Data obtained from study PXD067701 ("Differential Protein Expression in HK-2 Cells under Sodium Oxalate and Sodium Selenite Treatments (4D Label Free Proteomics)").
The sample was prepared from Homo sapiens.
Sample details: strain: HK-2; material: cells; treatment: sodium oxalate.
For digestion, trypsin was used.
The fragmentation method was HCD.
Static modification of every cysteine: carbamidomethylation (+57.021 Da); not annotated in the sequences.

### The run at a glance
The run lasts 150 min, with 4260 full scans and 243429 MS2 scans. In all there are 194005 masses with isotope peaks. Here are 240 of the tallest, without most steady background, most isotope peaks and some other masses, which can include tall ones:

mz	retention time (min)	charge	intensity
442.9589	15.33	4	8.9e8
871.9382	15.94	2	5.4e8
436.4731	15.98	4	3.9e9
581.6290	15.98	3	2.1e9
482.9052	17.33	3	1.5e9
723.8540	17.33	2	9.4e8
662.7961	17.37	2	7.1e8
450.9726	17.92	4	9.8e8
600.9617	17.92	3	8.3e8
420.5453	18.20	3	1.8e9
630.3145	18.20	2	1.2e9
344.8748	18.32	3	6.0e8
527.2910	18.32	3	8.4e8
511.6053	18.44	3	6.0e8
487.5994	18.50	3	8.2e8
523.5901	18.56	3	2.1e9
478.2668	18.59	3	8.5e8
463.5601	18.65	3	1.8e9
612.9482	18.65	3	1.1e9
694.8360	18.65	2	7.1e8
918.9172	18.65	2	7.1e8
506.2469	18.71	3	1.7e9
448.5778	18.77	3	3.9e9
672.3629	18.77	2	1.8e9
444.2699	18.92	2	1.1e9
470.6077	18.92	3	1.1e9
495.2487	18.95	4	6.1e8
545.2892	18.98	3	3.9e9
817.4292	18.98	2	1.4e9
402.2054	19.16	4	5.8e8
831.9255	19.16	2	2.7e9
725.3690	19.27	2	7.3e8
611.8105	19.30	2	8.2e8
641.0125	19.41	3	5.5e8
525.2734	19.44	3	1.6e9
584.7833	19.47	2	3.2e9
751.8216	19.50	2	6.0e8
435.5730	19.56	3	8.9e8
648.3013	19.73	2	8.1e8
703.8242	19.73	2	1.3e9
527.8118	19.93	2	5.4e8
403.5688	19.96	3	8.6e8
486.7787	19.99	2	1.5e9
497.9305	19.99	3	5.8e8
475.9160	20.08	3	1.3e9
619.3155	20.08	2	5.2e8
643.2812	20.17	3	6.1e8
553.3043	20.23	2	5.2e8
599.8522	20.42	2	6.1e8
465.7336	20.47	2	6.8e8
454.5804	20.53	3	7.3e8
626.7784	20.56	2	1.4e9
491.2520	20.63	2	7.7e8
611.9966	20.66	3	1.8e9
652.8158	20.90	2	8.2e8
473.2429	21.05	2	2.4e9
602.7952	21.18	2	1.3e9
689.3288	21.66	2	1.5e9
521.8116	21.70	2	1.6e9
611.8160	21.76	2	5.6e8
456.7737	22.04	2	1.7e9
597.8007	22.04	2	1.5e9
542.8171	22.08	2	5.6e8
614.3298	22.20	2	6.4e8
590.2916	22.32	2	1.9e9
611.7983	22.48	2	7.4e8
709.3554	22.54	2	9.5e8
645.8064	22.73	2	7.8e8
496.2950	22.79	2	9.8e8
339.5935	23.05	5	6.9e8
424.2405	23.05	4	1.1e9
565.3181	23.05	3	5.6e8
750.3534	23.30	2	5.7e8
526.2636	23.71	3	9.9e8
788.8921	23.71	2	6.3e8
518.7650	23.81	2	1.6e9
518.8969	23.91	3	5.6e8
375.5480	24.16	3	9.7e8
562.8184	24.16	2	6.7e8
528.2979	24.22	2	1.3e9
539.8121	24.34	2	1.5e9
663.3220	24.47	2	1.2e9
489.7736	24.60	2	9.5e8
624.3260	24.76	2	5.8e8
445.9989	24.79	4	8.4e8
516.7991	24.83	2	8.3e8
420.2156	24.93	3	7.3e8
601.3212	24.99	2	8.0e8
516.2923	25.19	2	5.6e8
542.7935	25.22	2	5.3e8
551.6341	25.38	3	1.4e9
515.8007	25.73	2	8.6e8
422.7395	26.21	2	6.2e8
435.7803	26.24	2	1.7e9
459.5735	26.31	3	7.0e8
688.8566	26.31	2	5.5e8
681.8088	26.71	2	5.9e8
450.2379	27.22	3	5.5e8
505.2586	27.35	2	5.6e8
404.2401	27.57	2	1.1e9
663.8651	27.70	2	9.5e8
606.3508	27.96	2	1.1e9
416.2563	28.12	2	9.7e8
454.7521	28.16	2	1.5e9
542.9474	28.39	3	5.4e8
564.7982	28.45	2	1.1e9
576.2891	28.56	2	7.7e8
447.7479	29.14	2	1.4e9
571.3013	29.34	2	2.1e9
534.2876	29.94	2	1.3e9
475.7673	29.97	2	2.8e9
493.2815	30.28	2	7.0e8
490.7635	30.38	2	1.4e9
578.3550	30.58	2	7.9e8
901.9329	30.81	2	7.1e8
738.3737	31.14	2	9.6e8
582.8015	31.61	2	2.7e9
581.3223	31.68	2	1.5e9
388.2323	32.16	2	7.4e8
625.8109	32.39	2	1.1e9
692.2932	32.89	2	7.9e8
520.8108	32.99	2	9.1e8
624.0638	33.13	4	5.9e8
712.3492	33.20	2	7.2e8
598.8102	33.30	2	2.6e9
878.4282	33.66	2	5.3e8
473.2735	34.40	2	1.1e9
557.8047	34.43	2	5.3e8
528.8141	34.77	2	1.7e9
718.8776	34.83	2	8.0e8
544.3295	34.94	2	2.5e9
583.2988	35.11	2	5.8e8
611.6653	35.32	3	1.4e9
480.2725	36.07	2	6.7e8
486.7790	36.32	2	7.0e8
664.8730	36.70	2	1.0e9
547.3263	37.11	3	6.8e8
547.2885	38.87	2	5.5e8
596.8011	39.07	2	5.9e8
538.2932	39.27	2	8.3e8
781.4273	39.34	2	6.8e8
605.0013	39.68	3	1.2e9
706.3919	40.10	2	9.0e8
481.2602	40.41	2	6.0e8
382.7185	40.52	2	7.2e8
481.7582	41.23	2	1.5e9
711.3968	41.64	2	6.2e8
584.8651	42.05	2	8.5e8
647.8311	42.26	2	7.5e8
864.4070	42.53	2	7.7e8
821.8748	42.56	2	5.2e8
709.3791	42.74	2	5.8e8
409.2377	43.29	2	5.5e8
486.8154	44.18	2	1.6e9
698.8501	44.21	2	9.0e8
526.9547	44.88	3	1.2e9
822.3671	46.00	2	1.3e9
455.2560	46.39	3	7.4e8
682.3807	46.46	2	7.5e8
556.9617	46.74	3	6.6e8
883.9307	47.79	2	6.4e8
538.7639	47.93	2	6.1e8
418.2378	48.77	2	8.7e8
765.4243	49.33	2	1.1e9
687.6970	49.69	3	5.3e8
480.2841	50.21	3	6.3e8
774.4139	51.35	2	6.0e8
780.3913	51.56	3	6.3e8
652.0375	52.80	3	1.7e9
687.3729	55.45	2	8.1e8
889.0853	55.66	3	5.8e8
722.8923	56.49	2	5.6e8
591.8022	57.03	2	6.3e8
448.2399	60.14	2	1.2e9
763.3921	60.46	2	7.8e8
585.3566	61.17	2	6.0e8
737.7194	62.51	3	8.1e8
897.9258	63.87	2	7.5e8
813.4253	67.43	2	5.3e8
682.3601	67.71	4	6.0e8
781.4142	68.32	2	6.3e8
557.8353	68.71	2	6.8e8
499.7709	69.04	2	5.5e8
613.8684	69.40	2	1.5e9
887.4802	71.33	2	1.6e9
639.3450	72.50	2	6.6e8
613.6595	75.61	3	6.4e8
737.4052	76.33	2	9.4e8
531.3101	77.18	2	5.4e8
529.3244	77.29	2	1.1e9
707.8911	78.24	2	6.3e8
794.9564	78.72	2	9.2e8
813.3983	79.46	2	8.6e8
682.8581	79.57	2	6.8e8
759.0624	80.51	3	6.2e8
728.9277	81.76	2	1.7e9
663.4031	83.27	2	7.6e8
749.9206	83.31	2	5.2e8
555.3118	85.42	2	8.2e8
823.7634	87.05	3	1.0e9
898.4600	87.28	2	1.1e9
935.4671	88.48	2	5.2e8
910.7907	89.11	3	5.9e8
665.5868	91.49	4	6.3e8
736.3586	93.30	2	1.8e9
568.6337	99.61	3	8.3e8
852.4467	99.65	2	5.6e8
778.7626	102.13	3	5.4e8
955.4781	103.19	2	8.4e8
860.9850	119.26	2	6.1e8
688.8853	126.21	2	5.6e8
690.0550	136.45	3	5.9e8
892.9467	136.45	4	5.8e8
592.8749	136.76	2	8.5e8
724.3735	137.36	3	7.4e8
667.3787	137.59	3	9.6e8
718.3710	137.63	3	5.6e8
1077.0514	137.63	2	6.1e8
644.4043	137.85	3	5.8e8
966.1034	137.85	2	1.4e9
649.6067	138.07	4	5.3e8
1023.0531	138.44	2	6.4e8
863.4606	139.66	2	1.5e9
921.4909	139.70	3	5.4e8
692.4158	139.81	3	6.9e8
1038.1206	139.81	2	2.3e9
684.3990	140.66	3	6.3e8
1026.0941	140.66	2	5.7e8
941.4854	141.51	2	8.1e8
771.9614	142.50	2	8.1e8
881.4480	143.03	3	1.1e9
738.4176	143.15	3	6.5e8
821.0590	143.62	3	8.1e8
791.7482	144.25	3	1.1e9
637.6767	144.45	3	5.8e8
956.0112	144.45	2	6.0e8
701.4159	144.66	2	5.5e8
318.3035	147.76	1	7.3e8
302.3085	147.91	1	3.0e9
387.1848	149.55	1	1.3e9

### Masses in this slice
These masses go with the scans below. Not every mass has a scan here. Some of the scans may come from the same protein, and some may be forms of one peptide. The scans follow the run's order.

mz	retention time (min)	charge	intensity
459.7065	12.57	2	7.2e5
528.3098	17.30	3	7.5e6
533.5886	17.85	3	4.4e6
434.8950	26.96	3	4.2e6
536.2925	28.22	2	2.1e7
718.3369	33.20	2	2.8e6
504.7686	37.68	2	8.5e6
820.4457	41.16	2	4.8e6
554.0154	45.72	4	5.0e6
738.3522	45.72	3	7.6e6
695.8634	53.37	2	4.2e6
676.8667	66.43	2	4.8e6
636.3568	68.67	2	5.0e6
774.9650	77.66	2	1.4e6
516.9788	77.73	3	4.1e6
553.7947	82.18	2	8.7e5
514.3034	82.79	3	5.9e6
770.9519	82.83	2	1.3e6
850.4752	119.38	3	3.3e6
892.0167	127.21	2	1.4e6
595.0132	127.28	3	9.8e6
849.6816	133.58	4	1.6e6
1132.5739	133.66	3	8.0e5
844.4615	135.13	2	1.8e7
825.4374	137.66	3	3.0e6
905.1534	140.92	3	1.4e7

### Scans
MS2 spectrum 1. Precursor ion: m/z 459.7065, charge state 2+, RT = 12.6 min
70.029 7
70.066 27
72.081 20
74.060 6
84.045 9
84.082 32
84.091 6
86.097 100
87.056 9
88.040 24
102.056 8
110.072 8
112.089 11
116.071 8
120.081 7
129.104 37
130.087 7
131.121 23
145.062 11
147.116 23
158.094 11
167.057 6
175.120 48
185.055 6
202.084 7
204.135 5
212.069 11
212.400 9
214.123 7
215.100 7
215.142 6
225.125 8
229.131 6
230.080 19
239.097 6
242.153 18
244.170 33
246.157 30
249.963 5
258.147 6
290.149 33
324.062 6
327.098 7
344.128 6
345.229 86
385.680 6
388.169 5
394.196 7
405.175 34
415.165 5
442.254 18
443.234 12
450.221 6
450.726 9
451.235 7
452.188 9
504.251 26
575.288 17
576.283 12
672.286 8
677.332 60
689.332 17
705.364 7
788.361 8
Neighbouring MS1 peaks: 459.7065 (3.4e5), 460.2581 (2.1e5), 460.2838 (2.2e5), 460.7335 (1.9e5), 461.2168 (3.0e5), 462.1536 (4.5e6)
Matched peaks:
* 72.081 = imm V
* 87.056 = imm N
* 88.040 = a1
* 112.089 = imm R-NH3
* 158.094 = y1-NH3
* 175.120 = y1
* 202.084 = a2
* 212.069 = b2-H2O
* 230.080 = b2
* 290.149 = y2
* 327.098 = b3-NH3
* 344.128 = b3
* 405.175 = y3
* 415.165 = b4
* 504.251 = y4
* 575.288 = y5
* 689.332 = y6
Ranking:
* DNNAVDDR (secure)

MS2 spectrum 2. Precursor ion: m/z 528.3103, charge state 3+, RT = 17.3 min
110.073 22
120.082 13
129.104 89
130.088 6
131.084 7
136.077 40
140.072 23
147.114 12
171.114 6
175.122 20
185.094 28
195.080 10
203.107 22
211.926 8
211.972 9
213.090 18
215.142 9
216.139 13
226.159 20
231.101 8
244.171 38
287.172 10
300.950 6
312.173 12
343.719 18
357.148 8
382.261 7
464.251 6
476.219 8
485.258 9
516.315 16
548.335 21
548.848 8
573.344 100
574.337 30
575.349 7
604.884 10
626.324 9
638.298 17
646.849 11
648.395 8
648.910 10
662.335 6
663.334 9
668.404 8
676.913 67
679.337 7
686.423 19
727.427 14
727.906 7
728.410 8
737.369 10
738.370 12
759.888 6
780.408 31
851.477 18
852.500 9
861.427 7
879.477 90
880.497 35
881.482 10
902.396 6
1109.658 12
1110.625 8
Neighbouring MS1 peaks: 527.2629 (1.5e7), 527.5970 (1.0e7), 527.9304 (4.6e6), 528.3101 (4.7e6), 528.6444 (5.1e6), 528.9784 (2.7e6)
Matched peaks:
* 129.104 = y1-H2O
* 130.088 = y1-NH3
* 147.114 = y1
* 171.114 = int IG
* 203.107 = a2
* 213.090 = b2-H2O
* 231.101 = b2
* 244.171 = y2
* 287.172 = y6++
* 343.719 = y7++
* 357.148 = b4-H2O
* 516.315 = y5
* 548.335 = y11++
* 573.344 = y6
* 604.884 = y12++
* 626.324 = b6-H2O
* 648.395 = y13++
* 668.404 = y7-H2O
* 676.913 = y14++
* 686.423 = y7
* 727.427 = y15++
* 780.408 = b8-H2O
* 879.477 = b9-H2O
Ranking:
* ETGSIRPGVIGGSKPK (secure)

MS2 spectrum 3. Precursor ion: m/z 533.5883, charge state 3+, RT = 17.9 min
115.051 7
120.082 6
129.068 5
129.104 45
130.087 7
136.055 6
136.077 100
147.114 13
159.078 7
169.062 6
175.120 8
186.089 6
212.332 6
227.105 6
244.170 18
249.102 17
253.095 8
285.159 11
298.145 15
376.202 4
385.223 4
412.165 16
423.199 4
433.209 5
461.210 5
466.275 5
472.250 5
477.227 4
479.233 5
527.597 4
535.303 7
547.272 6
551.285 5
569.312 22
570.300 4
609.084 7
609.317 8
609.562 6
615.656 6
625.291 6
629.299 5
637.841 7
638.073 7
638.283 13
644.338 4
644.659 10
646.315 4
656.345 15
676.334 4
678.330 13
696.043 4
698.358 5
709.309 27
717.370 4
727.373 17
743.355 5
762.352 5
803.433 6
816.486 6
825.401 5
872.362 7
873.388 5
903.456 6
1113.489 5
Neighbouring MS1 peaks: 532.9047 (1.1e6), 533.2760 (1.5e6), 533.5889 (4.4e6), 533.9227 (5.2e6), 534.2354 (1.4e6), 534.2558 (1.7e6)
Matched peaks:
* 129.104 = y1-H2O
* 130.087 = y1-NH3
* 136.077 = imm Y
* 147.114 = y1
* 249.102 = b2
* 285.159 = y5++
* 298.145 = int PEA
* 385.223 = y3
* 412.165 = b3
* 423.199 = int PSHT
* 461.210 = int YPEA
* 472.250 = y4
* 551.285 = y5-H2O
* 569.312 = y5
* 656.345 = y6
* 709.309 = b6
* 727.373 = y7
* 872.362 = b7
Ranking:
* (pyro)-QHYPEAYASPSHTK (secure)

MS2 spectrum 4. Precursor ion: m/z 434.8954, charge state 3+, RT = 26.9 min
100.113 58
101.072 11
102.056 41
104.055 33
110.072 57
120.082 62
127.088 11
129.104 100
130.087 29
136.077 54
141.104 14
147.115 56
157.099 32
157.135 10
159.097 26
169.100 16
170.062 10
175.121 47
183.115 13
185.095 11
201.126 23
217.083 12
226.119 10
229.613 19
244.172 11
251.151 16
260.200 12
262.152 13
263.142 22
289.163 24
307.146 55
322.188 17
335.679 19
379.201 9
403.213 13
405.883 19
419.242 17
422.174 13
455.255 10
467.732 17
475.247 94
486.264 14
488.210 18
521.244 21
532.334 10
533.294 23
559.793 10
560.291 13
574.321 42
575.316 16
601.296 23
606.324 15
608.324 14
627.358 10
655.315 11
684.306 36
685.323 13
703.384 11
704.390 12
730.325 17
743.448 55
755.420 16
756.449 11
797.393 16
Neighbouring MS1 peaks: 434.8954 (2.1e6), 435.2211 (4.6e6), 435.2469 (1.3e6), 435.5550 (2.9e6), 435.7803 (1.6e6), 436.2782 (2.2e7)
Matched peaks:
* 110.072 = imm H
* 129.104 = y1-H2O
* 130.087 = y1-NH3
* 136.077 = imm Y
* 147.115 = y1
* 157.099 = a2
* 185.095 = b2
* 307.146 = y2
* 322.188 = int ALH
* 405.883 = y10+++
* 419.242 = int PALH
* 422.174 = y3
* 467.732 = y7++
* 521.244 = y4
* 532.334 = int PALHL
* 559.793 = y9++
* 560.291 = y9++ isotope
* 608.324 = y10++
* 684.306 = y5
* 797.393 = y6
Ranking:
* SPALHLYVDCK (secure)

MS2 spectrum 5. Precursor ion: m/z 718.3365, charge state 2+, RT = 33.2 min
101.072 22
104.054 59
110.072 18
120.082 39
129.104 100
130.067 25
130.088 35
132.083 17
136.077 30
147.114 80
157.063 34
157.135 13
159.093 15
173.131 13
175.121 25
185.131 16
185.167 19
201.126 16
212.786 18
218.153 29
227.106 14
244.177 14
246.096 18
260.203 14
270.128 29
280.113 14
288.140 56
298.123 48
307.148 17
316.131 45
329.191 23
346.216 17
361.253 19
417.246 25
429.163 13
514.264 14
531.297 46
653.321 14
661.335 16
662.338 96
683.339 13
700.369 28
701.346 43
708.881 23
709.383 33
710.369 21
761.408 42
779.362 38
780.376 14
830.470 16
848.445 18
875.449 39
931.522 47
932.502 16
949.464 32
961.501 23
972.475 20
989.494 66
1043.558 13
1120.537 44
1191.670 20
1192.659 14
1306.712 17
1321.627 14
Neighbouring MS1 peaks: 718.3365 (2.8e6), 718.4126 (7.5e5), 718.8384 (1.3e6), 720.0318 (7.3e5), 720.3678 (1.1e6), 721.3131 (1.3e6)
Matched peaks:
* 101.072 = imm Q
* 104.054 = imm M
* 129.104 = y1-H2O
* 130.088 = y1-NH3
* 147.114 = y1
* 159.093 = imm W
* 201.126 = y2-NH3
* 218.153 = y2
* 288.140 = a2
* 298.123 = b2-H2O
* 316.131 = b2
* 329.191 = y3-NH3
* 346.216 = y3
* 417.246 = y4
* 429.163 = b3-H2O
* 514.264 = y5-NH3
* 531.297 = y5
* 662.338 = y6
* 761.408 = y7
* 875.449 = y8
* 972.475 = y9-NH3
* 989.494 = y9
* 1120.537 = y10
Ranking:
* EWMNNVMNAQAK (secure)

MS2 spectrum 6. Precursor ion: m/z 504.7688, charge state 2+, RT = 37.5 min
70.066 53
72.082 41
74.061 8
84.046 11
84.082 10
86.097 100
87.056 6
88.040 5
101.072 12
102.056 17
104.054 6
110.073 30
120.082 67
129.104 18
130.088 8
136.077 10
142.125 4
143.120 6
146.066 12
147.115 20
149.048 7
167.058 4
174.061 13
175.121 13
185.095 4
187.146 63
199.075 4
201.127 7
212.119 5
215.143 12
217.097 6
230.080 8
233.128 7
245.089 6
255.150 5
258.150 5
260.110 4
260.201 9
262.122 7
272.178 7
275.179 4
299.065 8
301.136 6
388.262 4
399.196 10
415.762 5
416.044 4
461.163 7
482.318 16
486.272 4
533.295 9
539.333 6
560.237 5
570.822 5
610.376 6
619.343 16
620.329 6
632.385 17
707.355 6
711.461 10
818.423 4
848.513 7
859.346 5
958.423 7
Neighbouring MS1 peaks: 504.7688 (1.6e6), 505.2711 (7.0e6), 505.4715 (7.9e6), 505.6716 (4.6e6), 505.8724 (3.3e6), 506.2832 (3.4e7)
Matched peaks: none made
Ranking: unassigned

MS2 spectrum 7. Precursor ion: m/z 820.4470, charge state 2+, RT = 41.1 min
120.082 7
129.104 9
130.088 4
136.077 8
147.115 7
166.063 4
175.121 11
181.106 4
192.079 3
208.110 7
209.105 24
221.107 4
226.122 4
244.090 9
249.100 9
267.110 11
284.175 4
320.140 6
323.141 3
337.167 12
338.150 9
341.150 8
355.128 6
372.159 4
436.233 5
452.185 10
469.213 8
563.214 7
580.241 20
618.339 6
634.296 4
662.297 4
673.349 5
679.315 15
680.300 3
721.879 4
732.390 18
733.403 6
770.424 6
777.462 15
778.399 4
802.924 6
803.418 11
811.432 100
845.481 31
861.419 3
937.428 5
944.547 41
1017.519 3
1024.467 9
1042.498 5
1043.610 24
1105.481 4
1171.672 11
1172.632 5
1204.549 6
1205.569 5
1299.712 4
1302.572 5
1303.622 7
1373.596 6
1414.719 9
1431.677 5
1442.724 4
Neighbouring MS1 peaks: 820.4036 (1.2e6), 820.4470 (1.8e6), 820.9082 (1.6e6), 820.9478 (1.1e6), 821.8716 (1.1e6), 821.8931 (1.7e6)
Matched peaks:
* 175.121 = y1
* 208.110 = b2-H2O
* 226.122 = b2
* 323.141 = b3-H2O
* 341.150 = b3
* 452.185 = b4-NH3
* 469.213 = b4
* 580.241 = b5-NH3
* 618.339 = y5
* 679.315 = b6-NH3
* 732.390 = y6
* 811.432 = prec-H2O++
* 845.481 = y7
* 944.547 = y8
* 1043.610 = y9
* 1171.672 = y10
* 1299.712 = y11
Ranking:
* QPDQQVVINCAIVR (secure)

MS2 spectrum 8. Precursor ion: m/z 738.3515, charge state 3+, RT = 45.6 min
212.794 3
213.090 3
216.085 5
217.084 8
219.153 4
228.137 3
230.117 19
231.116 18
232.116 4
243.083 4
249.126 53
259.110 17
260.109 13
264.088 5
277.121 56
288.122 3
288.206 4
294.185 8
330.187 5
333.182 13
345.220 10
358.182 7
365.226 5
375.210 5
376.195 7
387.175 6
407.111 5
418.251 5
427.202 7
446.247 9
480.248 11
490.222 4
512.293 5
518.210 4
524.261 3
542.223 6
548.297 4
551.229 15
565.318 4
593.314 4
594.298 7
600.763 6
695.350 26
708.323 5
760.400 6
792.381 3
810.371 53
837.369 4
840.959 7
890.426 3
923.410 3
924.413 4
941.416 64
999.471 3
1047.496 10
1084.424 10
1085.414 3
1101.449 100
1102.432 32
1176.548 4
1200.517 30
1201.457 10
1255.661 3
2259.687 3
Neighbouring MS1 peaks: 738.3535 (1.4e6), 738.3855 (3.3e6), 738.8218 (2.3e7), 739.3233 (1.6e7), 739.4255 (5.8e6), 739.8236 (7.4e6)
Matched peaks:
* 217.084 = b2
* 288.122 = b3
* 524.261 = y8++
* 548.297 = y4
* 708.323 = y5
* 837.369 = y6
* 924.413 = b8
* 1047.496 = y8
* 1176.548 = y9
Ranking:
* TDAFSQHHLEPLECPFER (probable)

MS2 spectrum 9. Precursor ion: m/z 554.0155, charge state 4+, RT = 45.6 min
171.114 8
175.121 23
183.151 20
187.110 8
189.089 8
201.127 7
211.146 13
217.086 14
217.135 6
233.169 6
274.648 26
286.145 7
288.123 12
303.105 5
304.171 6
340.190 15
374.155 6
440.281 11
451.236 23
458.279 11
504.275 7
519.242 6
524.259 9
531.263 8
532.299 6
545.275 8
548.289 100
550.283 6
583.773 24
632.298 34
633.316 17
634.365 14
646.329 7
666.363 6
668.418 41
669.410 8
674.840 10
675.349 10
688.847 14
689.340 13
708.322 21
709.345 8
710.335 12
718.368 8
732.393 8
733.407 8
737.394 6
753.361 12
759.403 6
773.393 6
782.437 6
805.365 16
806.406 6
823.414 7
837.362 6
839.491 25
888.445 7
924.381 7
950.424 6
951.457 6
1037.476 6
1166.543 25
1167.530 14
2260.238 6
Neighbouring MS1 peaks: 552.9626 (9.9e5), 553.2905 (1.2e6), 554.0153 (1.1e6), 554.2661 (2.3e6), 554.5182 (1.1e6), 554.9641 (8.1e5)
The same neutral mass as scan 8, at another charge and at about the same time. Recurring here: that scan's b2, b3, y4, y5, y6 and y8++.
Matched peaks:
* 175.121 = y1
* 183.151 = int PL-CO
* 189.089 = a2
* 211.146 = int PL
* 217.086 = b2
* 274.648 = y4++
* 288.123 = b3
* 304.171 = y2
* 340.190 = int LEP
* 451.236 = y3
* 519.242 = b9++
* 524.259 = y8++
* 531.263 = y4-NH3
* 548.289 = y4
* 583.773 = b10++
* 632.298 = b11++
* 688.847 = b12++
* 708.322 = y5
* 753.361 = b13++
* 837.362 = y6
* 1037.476 = b9
* 1166.543 = b10
Ranking:
* TDAFSQHHLEPLECPFER (secure)

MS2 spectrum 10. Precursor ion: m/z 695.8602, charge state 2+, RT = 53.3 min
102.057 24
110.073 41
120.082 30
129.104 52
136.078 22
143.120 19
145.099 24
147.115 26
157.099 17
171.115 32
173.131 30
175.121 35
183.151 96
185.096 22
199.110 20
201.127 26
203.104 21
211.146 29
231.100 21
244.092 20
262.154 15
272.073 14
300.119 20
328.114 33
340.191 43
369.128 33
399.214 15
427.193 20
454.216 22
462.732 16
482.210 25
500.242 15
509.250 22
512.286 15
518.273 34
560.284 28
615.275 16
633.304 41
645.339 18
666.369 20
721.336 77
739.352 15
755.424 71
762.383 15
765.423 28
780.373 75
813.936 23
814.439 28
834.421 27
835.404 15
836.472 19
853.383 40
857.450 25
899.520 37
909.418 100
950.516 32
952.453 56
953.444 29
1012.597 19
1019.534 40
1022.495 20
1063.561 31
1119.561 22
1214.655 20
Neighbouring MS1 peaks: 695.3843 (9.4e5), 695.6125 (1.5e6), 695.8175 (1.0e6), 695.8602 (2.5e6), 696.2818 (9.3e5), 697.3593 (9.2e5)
Matched peaks:
* 102.057 = imm E
* 136.078 = imm Y
* 173.131 = a2
* 175.121 = y1
* 201.127 = b2
* 509.250 = y4
* 721.336 = y6
* 834.421 = y7
Ranking:
* SLNELIPDGYNR (uncertain)

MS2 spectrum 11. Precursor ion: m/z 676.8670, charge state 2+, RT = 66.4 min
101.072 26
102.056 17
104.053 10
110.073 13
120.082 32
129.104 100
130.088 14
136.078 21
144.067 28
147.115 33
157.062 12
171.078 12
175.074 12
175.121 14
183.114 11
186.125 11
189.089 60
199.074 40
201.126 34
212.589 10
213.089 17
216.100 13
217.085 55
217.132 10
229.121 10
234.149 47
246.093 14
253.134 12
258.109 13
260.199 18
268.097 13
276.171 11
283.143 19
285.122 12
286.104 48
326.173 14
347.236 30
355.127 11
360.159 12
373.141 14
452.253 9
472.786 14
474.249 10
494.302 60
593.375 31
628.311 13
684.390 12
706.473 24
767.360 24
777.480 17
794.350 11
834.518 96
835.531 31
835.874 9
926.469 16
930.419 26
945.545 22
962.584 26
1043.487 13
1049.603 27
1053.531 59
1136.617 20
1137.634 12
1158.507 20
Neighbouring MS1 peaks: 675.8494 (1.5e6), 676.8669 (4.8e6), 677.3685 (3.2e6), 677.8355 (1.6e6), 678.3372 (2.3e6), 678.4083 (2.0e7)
Matched peaks:
* 101.072 = imm Q
* 120.082 = imm F
* 129.104 = y1-H2O
* 130.088 = y1-NH3
* 147.115 = y1
* 157.062 = int SS-H2O
* 175.074 = int SS
* 183.114 = int LS-H2O
* 189.089 = a2
* 199.074 = b2-H2O
* 201.126 = int LS
* 216.100 = int SQ
* 217.085 = b2
* 234.149 = y2
* 286.104 = b3-H2O
* 347.236 = y3
* 360.159 = int SSQG
* 373.141 = b4-H2O
* 472.786 = y9-H2O++
* 494.302 = y4
* 593.375 = y5
* 706.473 = y6
* 834.518 = y8
* 945.545 = y9-NH3
* 962.584 = y9
* 1049.603 = y10
Ranking:
* DTSSQGALVFLSK (secure)

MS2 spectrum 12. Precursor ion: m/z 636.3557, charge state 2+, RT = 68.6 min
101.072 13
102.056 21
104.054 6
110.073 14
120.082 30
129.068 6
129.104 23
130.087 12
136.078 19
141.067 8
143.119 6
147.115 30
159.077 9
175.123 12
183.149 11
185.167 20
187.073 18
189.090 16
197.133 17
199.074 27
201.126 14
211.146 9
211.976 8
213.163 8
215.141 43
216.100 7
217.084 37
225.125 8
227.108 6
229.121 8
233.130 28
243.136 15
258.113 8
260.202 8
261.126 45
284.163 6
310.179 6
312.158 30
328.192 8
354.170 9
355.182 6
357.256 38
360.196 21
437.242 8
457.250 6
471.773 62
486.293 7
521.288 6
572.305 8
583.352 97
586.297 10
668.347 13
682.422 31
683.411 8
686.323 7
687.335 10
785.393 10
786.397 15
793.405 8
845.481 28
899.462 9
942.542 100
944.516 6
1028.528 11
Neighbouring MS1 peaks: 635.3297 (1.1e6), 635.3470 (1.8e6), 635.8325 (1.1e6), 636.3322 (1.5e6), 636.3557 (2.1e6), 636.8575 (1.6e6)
Matched peaks:
* 102.056 = imm E
* 129.104 = y1-H2O
* 130.087 = y1-NH3
* 136.078 = imm Y
* 147.115 = y1
* 189.090 = a2
* 197.133 = int VP
* 199.074 = b2-H2O
* 211.146 = int LP
* 215.141 = int TL
* 217.084 = b2
* 227.108 = int PE
* 233.130 = int PY-CO
* 260.202 = y2
* 261.126 = int PY
* 312.158 = b3-H2O
* 357.256 = y3
* 360.196 = int PYV
* 437.242 = int PEPI
* 457.250 = int PYVP
* 471.773 = y8++
* 486.293 = y4
* 583.352 = y5
* 586.297 = int PYVPE
* 682.422 = y6
* 786.397 = b7
* 845.481 = y7
* 942.542 = y8
Ranking:
* DTLPYVPEPIK (secure)

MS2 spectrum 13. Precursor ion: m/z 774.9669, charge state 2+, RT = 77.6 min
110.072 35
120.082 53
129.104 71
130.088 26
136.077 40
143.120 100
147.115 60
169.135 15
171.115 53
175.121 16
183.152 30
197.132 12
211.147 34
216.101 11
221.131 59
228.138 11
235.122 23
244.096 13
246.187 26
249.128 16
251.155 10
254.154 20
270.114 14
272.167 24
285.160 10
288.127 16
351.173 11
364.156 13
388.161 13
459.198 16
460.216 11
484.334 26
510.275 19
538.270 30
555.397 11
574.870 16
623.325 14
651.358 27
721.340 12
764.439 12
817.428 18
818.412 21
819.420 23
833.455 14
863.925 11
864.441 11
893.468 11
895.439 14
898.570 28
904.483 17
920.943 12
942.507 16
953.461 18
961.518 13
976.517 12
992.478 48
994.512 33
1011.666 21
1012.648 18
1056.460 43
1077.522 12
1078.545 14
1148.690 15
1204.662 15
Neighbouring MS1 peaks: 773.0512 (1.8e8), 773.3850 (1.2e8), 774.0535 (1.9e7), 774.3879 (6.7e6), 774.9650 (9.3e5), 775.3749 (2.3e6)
Matched peaks:
* 110.072 = imm H
* 129.104 = y1-H2O
* 130.088 = y1-NH3
* 147.115 = y1
* 246.187 = y2
* 270.114 = b3-H2O
* 288.127 = b3
* 510.275 = a5
* 538.270 = b5
* 555.397 = y5
* 574.870 = y10++
* 651.358 = b6
* 764.439 = b7
* 893.468 = b8
* 898.570 = y8
* 976.517 = b9-H2O
* 994.512 = b9
* 1011.666 = y9
* 1148.690 = y10
* 1204.662 = b11
Ranking:
* ASELHLLETPLVVK (secure)

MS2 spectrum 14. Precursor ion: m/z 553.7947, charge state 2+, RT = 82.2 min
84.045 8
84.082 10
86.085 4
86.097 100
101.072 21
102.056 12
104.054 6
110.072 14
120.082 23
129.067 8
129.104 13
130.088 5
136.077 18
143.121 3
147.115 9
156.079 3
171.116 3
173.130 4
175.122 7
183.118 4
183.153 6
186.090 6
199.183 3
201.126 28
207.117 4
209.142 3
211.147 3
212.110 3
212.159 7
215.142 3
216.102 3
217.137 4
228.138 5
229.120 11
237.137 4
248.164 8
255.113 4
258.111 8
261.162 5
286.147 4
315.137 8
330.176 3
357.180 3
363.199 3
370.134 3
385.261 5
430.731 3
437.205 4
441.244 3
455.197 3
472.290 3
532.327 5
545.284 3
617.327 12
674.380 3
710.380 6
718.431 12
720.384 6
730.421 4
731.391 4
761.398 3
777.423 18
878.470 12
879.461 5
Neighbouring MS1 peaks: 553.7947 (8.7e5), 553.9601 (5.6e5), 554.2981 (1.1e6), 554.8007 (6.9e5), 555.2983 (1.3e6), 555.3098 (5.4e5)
Matched peaks:
* 86.097 = imm L/I
* 104.054 = imm M
* 120.082 = imm F
* 175.122 = y1
* 183.153 = int PL-CO
* 201.126 = a2
* 211.147 = int PL
* 215.142 = int LT
* 216.102 = int TGG
* 229.120 = b2
* 330.176 = b3
* 385.261 = y3
* 430.731 = y8-H2O++
* 532.327 = y4
* 545.284 = prec-NH3++
* 720.384 = y6
* 777.423 = y7
* 878.470 = y8
Ranking:
* DLTGGMFPLR (secure)

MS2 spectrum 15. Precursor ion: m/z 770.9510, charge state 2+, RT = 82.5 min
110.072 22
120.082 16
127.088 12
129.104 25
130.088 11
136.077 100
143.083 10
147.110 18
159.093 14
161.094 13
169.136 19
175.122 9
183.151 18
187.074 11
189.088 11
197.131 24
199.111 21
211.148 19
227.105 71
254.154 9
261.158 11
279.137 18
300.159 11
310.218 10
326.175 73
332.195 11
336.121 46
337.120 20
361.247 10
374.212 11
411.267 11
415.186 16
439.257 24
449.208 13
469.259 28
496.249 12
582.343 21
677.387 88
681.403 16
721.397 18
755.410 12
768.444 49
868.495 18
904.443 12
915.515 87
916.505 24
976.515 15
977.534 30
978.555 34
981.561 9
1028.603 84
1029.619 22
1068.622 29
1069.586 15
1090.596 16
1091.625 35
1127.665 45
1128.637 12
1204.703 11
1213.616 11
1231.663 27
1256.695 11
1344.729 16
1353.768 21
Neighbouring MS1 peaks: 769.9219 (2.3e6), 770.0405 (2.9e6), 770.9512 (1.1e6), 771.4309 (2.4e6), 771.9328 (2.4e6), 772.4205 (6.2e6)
Matched peaks:
* 110.072 = imm H
* 130.088 = y1-NH3
* 136.077 = imm Y
* 147.110 = y1
* 169.136 = a2
* 197.131 = b2
* 310.218 = b3
* 721.397 = y12++
* 755.410 = y6
* 868.495 = y7
* 915.515 = b8
* 981.561 = y8
* 1068.622 = y9
* 1231.663 = y10
* 1344.729 = y11
Ranking:
* VPLYSLLEQTHLK (secure)

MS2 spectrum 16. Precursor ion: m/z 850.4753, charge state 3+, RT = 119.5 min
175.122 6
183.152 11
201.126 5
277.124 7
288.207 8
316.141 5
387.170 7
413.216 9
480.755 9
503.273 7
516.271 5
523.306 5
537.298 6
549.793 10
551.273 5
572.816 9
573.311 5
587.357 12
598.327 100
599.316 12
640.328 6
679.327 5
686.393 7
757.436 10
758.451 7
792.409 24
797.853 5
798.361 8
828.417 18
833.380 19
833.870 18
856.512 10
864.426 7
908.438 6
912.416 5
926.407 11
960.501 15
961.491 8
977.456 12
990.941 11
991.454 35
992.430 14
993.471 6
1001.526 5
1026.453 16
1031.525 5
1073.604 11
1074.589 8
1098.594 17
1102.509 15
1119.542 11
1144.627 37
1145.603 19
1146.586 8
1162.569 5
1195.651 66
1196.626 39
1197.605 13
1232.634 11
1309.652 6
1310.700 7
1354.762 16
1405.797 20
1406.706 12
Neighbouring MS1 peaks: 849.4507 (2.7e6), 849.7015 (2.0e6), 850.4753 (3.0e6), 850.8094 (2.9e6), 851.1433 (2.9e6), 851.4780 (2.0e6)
Matched peaks:
* 175.122 = y1
* 288.207 = y2
* 480.755 = b10++
* 537.298 = b11++
* 549.793 = y10++
* 572.816 = b12++
* 587.357 = y5
* 598.327 = y11++
* 679.327 = b7
* 792.409 = b8
* 960.501 = b10
* 1098.594 = y10
* 1144.627 = b12
* 1195.651 = y11
* 1354.762 = b14
* 1405.797 = y13
Ranking:
* LGDQHAGLPALAPIPPAEVDGLEIR (probable)

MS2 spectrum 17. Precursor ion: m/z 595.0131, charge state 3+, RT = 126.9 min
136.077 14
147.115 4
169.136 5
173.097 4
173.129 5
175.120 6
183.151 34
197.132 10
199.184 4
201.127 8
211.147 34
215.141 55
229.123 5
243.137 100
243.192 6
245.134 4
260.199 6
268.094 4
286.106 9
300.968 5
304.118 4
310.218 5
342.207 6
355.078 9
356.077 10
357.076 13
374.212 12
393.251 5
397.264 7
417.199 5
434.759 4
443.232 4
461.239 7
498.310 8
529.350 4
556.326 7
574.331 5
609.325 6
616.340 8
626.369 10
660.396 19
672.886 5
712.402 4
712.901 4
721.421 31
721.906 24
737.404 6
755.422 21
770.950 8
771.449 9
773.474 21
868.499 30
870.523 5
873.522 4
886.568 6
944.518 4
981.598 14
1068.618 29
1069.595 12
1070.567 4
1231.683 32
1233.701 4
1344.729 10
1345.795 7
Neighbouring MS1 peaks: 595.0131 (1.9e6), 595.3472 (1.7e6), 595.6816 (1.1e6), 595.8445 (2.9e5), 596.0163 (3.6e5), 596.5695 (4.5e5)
Against scan 15, this peptide measures about 242.13 Da heavier. Shared peaks include scan 15's y1, y7, y9 and y10.
Matched peaks:
* 136.077 = imm Y
* 147.115 = y1
* 169.136 = int VP-CO
* 173.129 = int SL-CO
* 183.151 = int PL-CO
* 197.132 = int VP
* 201.127 = int SL
* 211.147 = int PL
* 215.141 = a2
* 229.123 = int EV
* 243.137 = b2
* 260.199 = y2
* 310.218 = int VPL
* 342.207 = b3
* 374.212 = int PLY
* 397.264 = y3
* 498.310 = y4
* 574.331 = int PLYSL
* 616.340 = y10++
* 626.369 = y5
* 672.886 = y11++
* 712.901 = y12-NH3++
* 721.421 = y12++
* 737.404 = y6-H2O
* 770.950 = y13++
* 771.449 = y13++ isotope
* 868.499 = y7
* 1068.618 = y9
* 1231.683 = y10
Ranking:
* IEVPLYSLLEQTHLK (secure)

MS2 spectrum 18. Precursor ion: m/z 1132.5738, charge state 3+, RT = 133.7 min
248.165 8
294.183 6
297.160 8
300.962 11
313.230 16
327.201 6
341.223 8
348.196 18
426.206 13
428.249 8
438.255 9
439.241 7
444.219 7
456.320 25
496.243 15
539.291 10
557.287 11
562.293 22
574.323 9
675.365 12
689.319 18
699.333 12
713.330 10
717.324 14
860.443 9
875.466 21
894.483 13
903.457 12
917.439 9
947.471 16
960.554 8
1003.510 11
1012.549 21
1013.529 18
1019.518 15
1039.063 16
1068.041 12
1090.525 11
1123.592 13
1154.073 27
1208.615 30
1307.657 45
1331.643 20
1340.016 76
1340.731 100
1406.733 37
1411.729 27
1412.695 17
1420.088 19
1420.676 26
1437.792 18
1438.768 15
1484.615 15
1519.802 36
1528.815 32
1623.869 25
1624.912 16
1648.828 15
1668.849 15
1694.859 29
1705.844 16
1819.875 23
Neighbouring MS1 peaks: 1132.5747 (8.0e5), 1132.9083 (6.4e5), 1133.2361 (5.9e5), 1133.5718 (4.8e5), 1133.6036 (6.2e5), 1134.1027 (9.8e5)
Matched peaks:
* 248.165 = y2
* 341.223 = b4
* 428.249 = b5
* 539.291 = b6-H2O
* 557.287 = b6
* 562.293 = y5
* 675.365 = y6
* 717.324 = b7
* 894.483 = y17-H2O++
* 1012.549 = y9
* 1068.041 = y20++
* 1154.073 = y22++
* 1331.643 = y25-NH3++
* 1411.729 = y13
* 1648.828 = y31++
Ranking:
* VGALSECPFQGDESIHSAVTNALHSILGEQTK (probable)

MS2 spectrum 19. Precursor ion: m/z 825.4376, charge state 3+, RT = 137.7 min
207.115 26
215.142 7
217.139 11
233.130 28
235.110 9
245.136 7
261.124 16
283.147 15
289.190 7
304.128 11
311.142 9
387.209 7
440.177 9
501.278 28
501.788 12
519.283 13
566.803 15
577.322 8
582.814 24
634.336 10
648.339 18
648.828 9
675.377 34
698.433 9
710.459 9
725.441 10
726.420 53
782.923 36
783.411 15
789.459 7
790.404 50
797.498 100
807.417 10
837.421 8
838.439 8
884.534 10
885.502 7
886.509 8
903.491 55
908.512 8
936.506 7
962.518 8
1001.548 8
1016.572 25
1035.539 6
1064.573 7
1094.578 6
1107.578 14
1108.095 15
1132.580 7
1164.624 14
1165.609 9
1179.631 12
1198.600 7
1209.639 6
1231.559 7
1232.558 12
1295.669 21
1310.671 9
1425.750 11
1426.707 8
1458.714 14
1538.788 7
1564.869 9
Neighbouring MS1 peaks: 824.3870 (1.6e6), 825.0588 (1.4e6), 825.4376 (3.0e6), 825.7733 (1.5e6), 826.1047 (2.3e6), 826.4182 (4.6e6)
Matched peaks:
* 233.130 = a2
* 261.124 = b2
* 289.190 = y3
* 501.278 = y5-H2O
* 519.283 = y5
* 582.814 = b11++
* 648.339 = b12++
* 675.377 = y7
* 790.404 = y8
* 837.421 = b8
* 903.491 = y9
* 908.512 = a9
* 936.506 = b9
* 1016.572 = y10
* 1107.578 = y21++
* 1164.624 = b11
* 1179.631 = y11
* 1295.669 = b12
* 1310.671 = y12
* 1458.714 = b13
* 1538.788 = y14
Ranking:
* YPPASLHAVLDMYLLDGVTEAAK (secure)

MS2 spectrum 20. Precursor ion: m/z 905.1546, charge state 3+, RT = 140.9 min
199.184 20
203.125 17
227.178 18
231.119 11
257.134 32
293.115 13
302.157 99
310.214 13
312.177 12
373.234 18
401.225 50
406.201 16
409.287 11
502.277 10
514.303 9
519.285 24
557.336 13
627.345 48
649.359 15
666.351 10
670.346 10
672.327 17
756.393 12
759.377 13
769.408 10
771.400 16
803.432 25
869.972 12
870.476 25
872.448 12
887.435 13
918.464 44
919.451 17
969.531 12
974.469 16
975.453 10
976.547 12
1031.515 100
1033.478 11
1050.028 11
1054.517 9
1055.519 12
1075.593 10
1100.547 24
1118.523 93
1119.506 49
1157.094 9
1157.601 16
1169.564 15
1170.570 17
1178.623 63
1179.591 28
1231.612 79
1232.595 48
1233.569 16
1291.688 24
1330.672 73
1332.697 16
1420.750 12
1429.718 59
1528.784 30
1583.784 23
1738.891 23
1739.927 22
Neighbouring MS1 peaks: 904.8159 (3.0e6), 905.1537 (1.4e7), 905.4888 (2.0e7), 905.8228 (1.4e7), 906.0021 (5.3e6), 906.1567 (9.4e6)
Matched peaks:
* 231.119 = int MV
* 257.134 = y4-NH3++
* 302.157 = b3
* 310.214 = int PIV
* 312.177 = y2
* 401.225 = b4
* 514.303 = b5
* 627.345 = y5
* 756.393 = y6
* 869.972 = y16++
* 887.435 = y7
* 974.469 = y8
* 1050.028 = y20++
* 1054.517 = b11-H2O
* 1055.519 = b11-H2O isotope
* 1100.547 = y21++
* 1118.523 = y10
* 1157.094 = y22++
* 1157.601 = y22++ isotope
* 1231.612 = y11
* 1330.672 = y12
* 1429.718 = y13
* 1528.784 = y14
* 1739.927 = b18
Ranking:
* GLMVITGSESPIVVVLSGSMEPAFHR (secure)

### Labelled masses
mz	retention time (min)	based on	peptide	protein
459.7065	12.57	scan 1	DNNAVDDR	SEC11A (or a close relative)
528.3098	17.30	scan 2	ETGSIRPGVIGGSKPK	PAX8
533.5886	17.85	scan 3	(pyro)-QHYPEAYASPSHTK	PAX8
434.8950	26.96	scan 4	SPALHLYVDCK	THBS3
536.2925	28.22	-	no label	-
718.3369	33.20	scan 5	EWMNNVMNAQAK	HSPH1
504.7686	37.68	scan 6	no label	-
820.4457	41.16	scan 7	QPDQQVVINCAIVR	VASP
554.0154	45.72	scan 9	TDAFSQHHLEPLECPFER	PAX8
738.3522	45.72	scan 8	TDAFSQHHLEPLECPFER	PAX8
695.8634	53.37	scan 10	SLNELIPDGYNR (uncertain)	AHCTF1, if the peptide is right
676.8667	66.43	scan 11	DTSSQGALVFLSK	NUFIP2
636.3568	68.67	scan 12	DTLPYVPEPIK	AHCTF1
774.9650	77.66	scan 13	ASELHLLETPLVVK	AHCTF1
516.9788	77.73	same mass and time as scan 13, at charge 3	ASELHLLETPLVVK	AHCTF1
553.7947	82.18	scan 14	DLTGGMFPLR	AHCTF1
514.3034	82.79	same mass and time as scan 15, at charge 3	VPLYSLLEQTHLK	HSPH1
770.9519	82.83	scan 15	VPLYSLLEQTHLK	HSPH1
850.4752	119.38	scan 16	LGDQHAGLPALAPIPPAEVDGLEIR	THBS3
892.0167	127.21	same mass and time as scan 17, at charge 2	IEVPLYSLLEQTHLK	HSPH1
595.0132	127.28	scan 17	IEVPLYSLLEQTHLK	HSPH1
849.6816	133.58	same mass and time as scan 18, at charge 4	VGALSECPFQGDESIHSAVTNALHSILGEQTK	THBS3
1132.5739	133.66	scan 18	VGALSECPFQGDESIHSAVTNALHSILGEQTK	THBS3
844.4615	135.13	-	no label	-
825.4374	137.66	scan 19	YPPASLHAVLDMYLLDGVTEAAK	AHCTF1
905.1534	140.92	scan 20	GLMVITGSESPIVVVLSGSMEPAFHR	SEC11A

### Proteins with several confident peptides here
- Scans 1 and 20: 2 peptides of Signal peptidase complex catalytic subunit SEC11A (SEC11A, P67812). These scans cover residues 38-63 and 116-123 of its 179 residues. 1 of the peptides could also come from a close relative.
- Scans 2, 3, 8 and 9: 3 peptides of Paired box protein Pax-8 (PAX8, Q06710). These scans cover residues 67-82 and 225-256 of its 450 residues.
- Scans 4, 16 and 18: 3 peptides of Thrombospondin-3 (THBS3, P49746). These scans cover residues 136-171 and 198-229 of its 956 residues.
- Scans 5, 15 and 17: 3 peptides of Heat shock protein 105 kDa (HSPH1, Q92598). These scans cover residues 317-331 and 760-771 of its 858 residues.
- Scans 12, 13, 14 and 19: 4 peptides of Protein ELYS (AHCTF1, Q8WYP5). These scans cover residues 334-343, 750-772, 1167-1180 and 1655-1665 of its 2266 residues. Scan 10 may belong here too.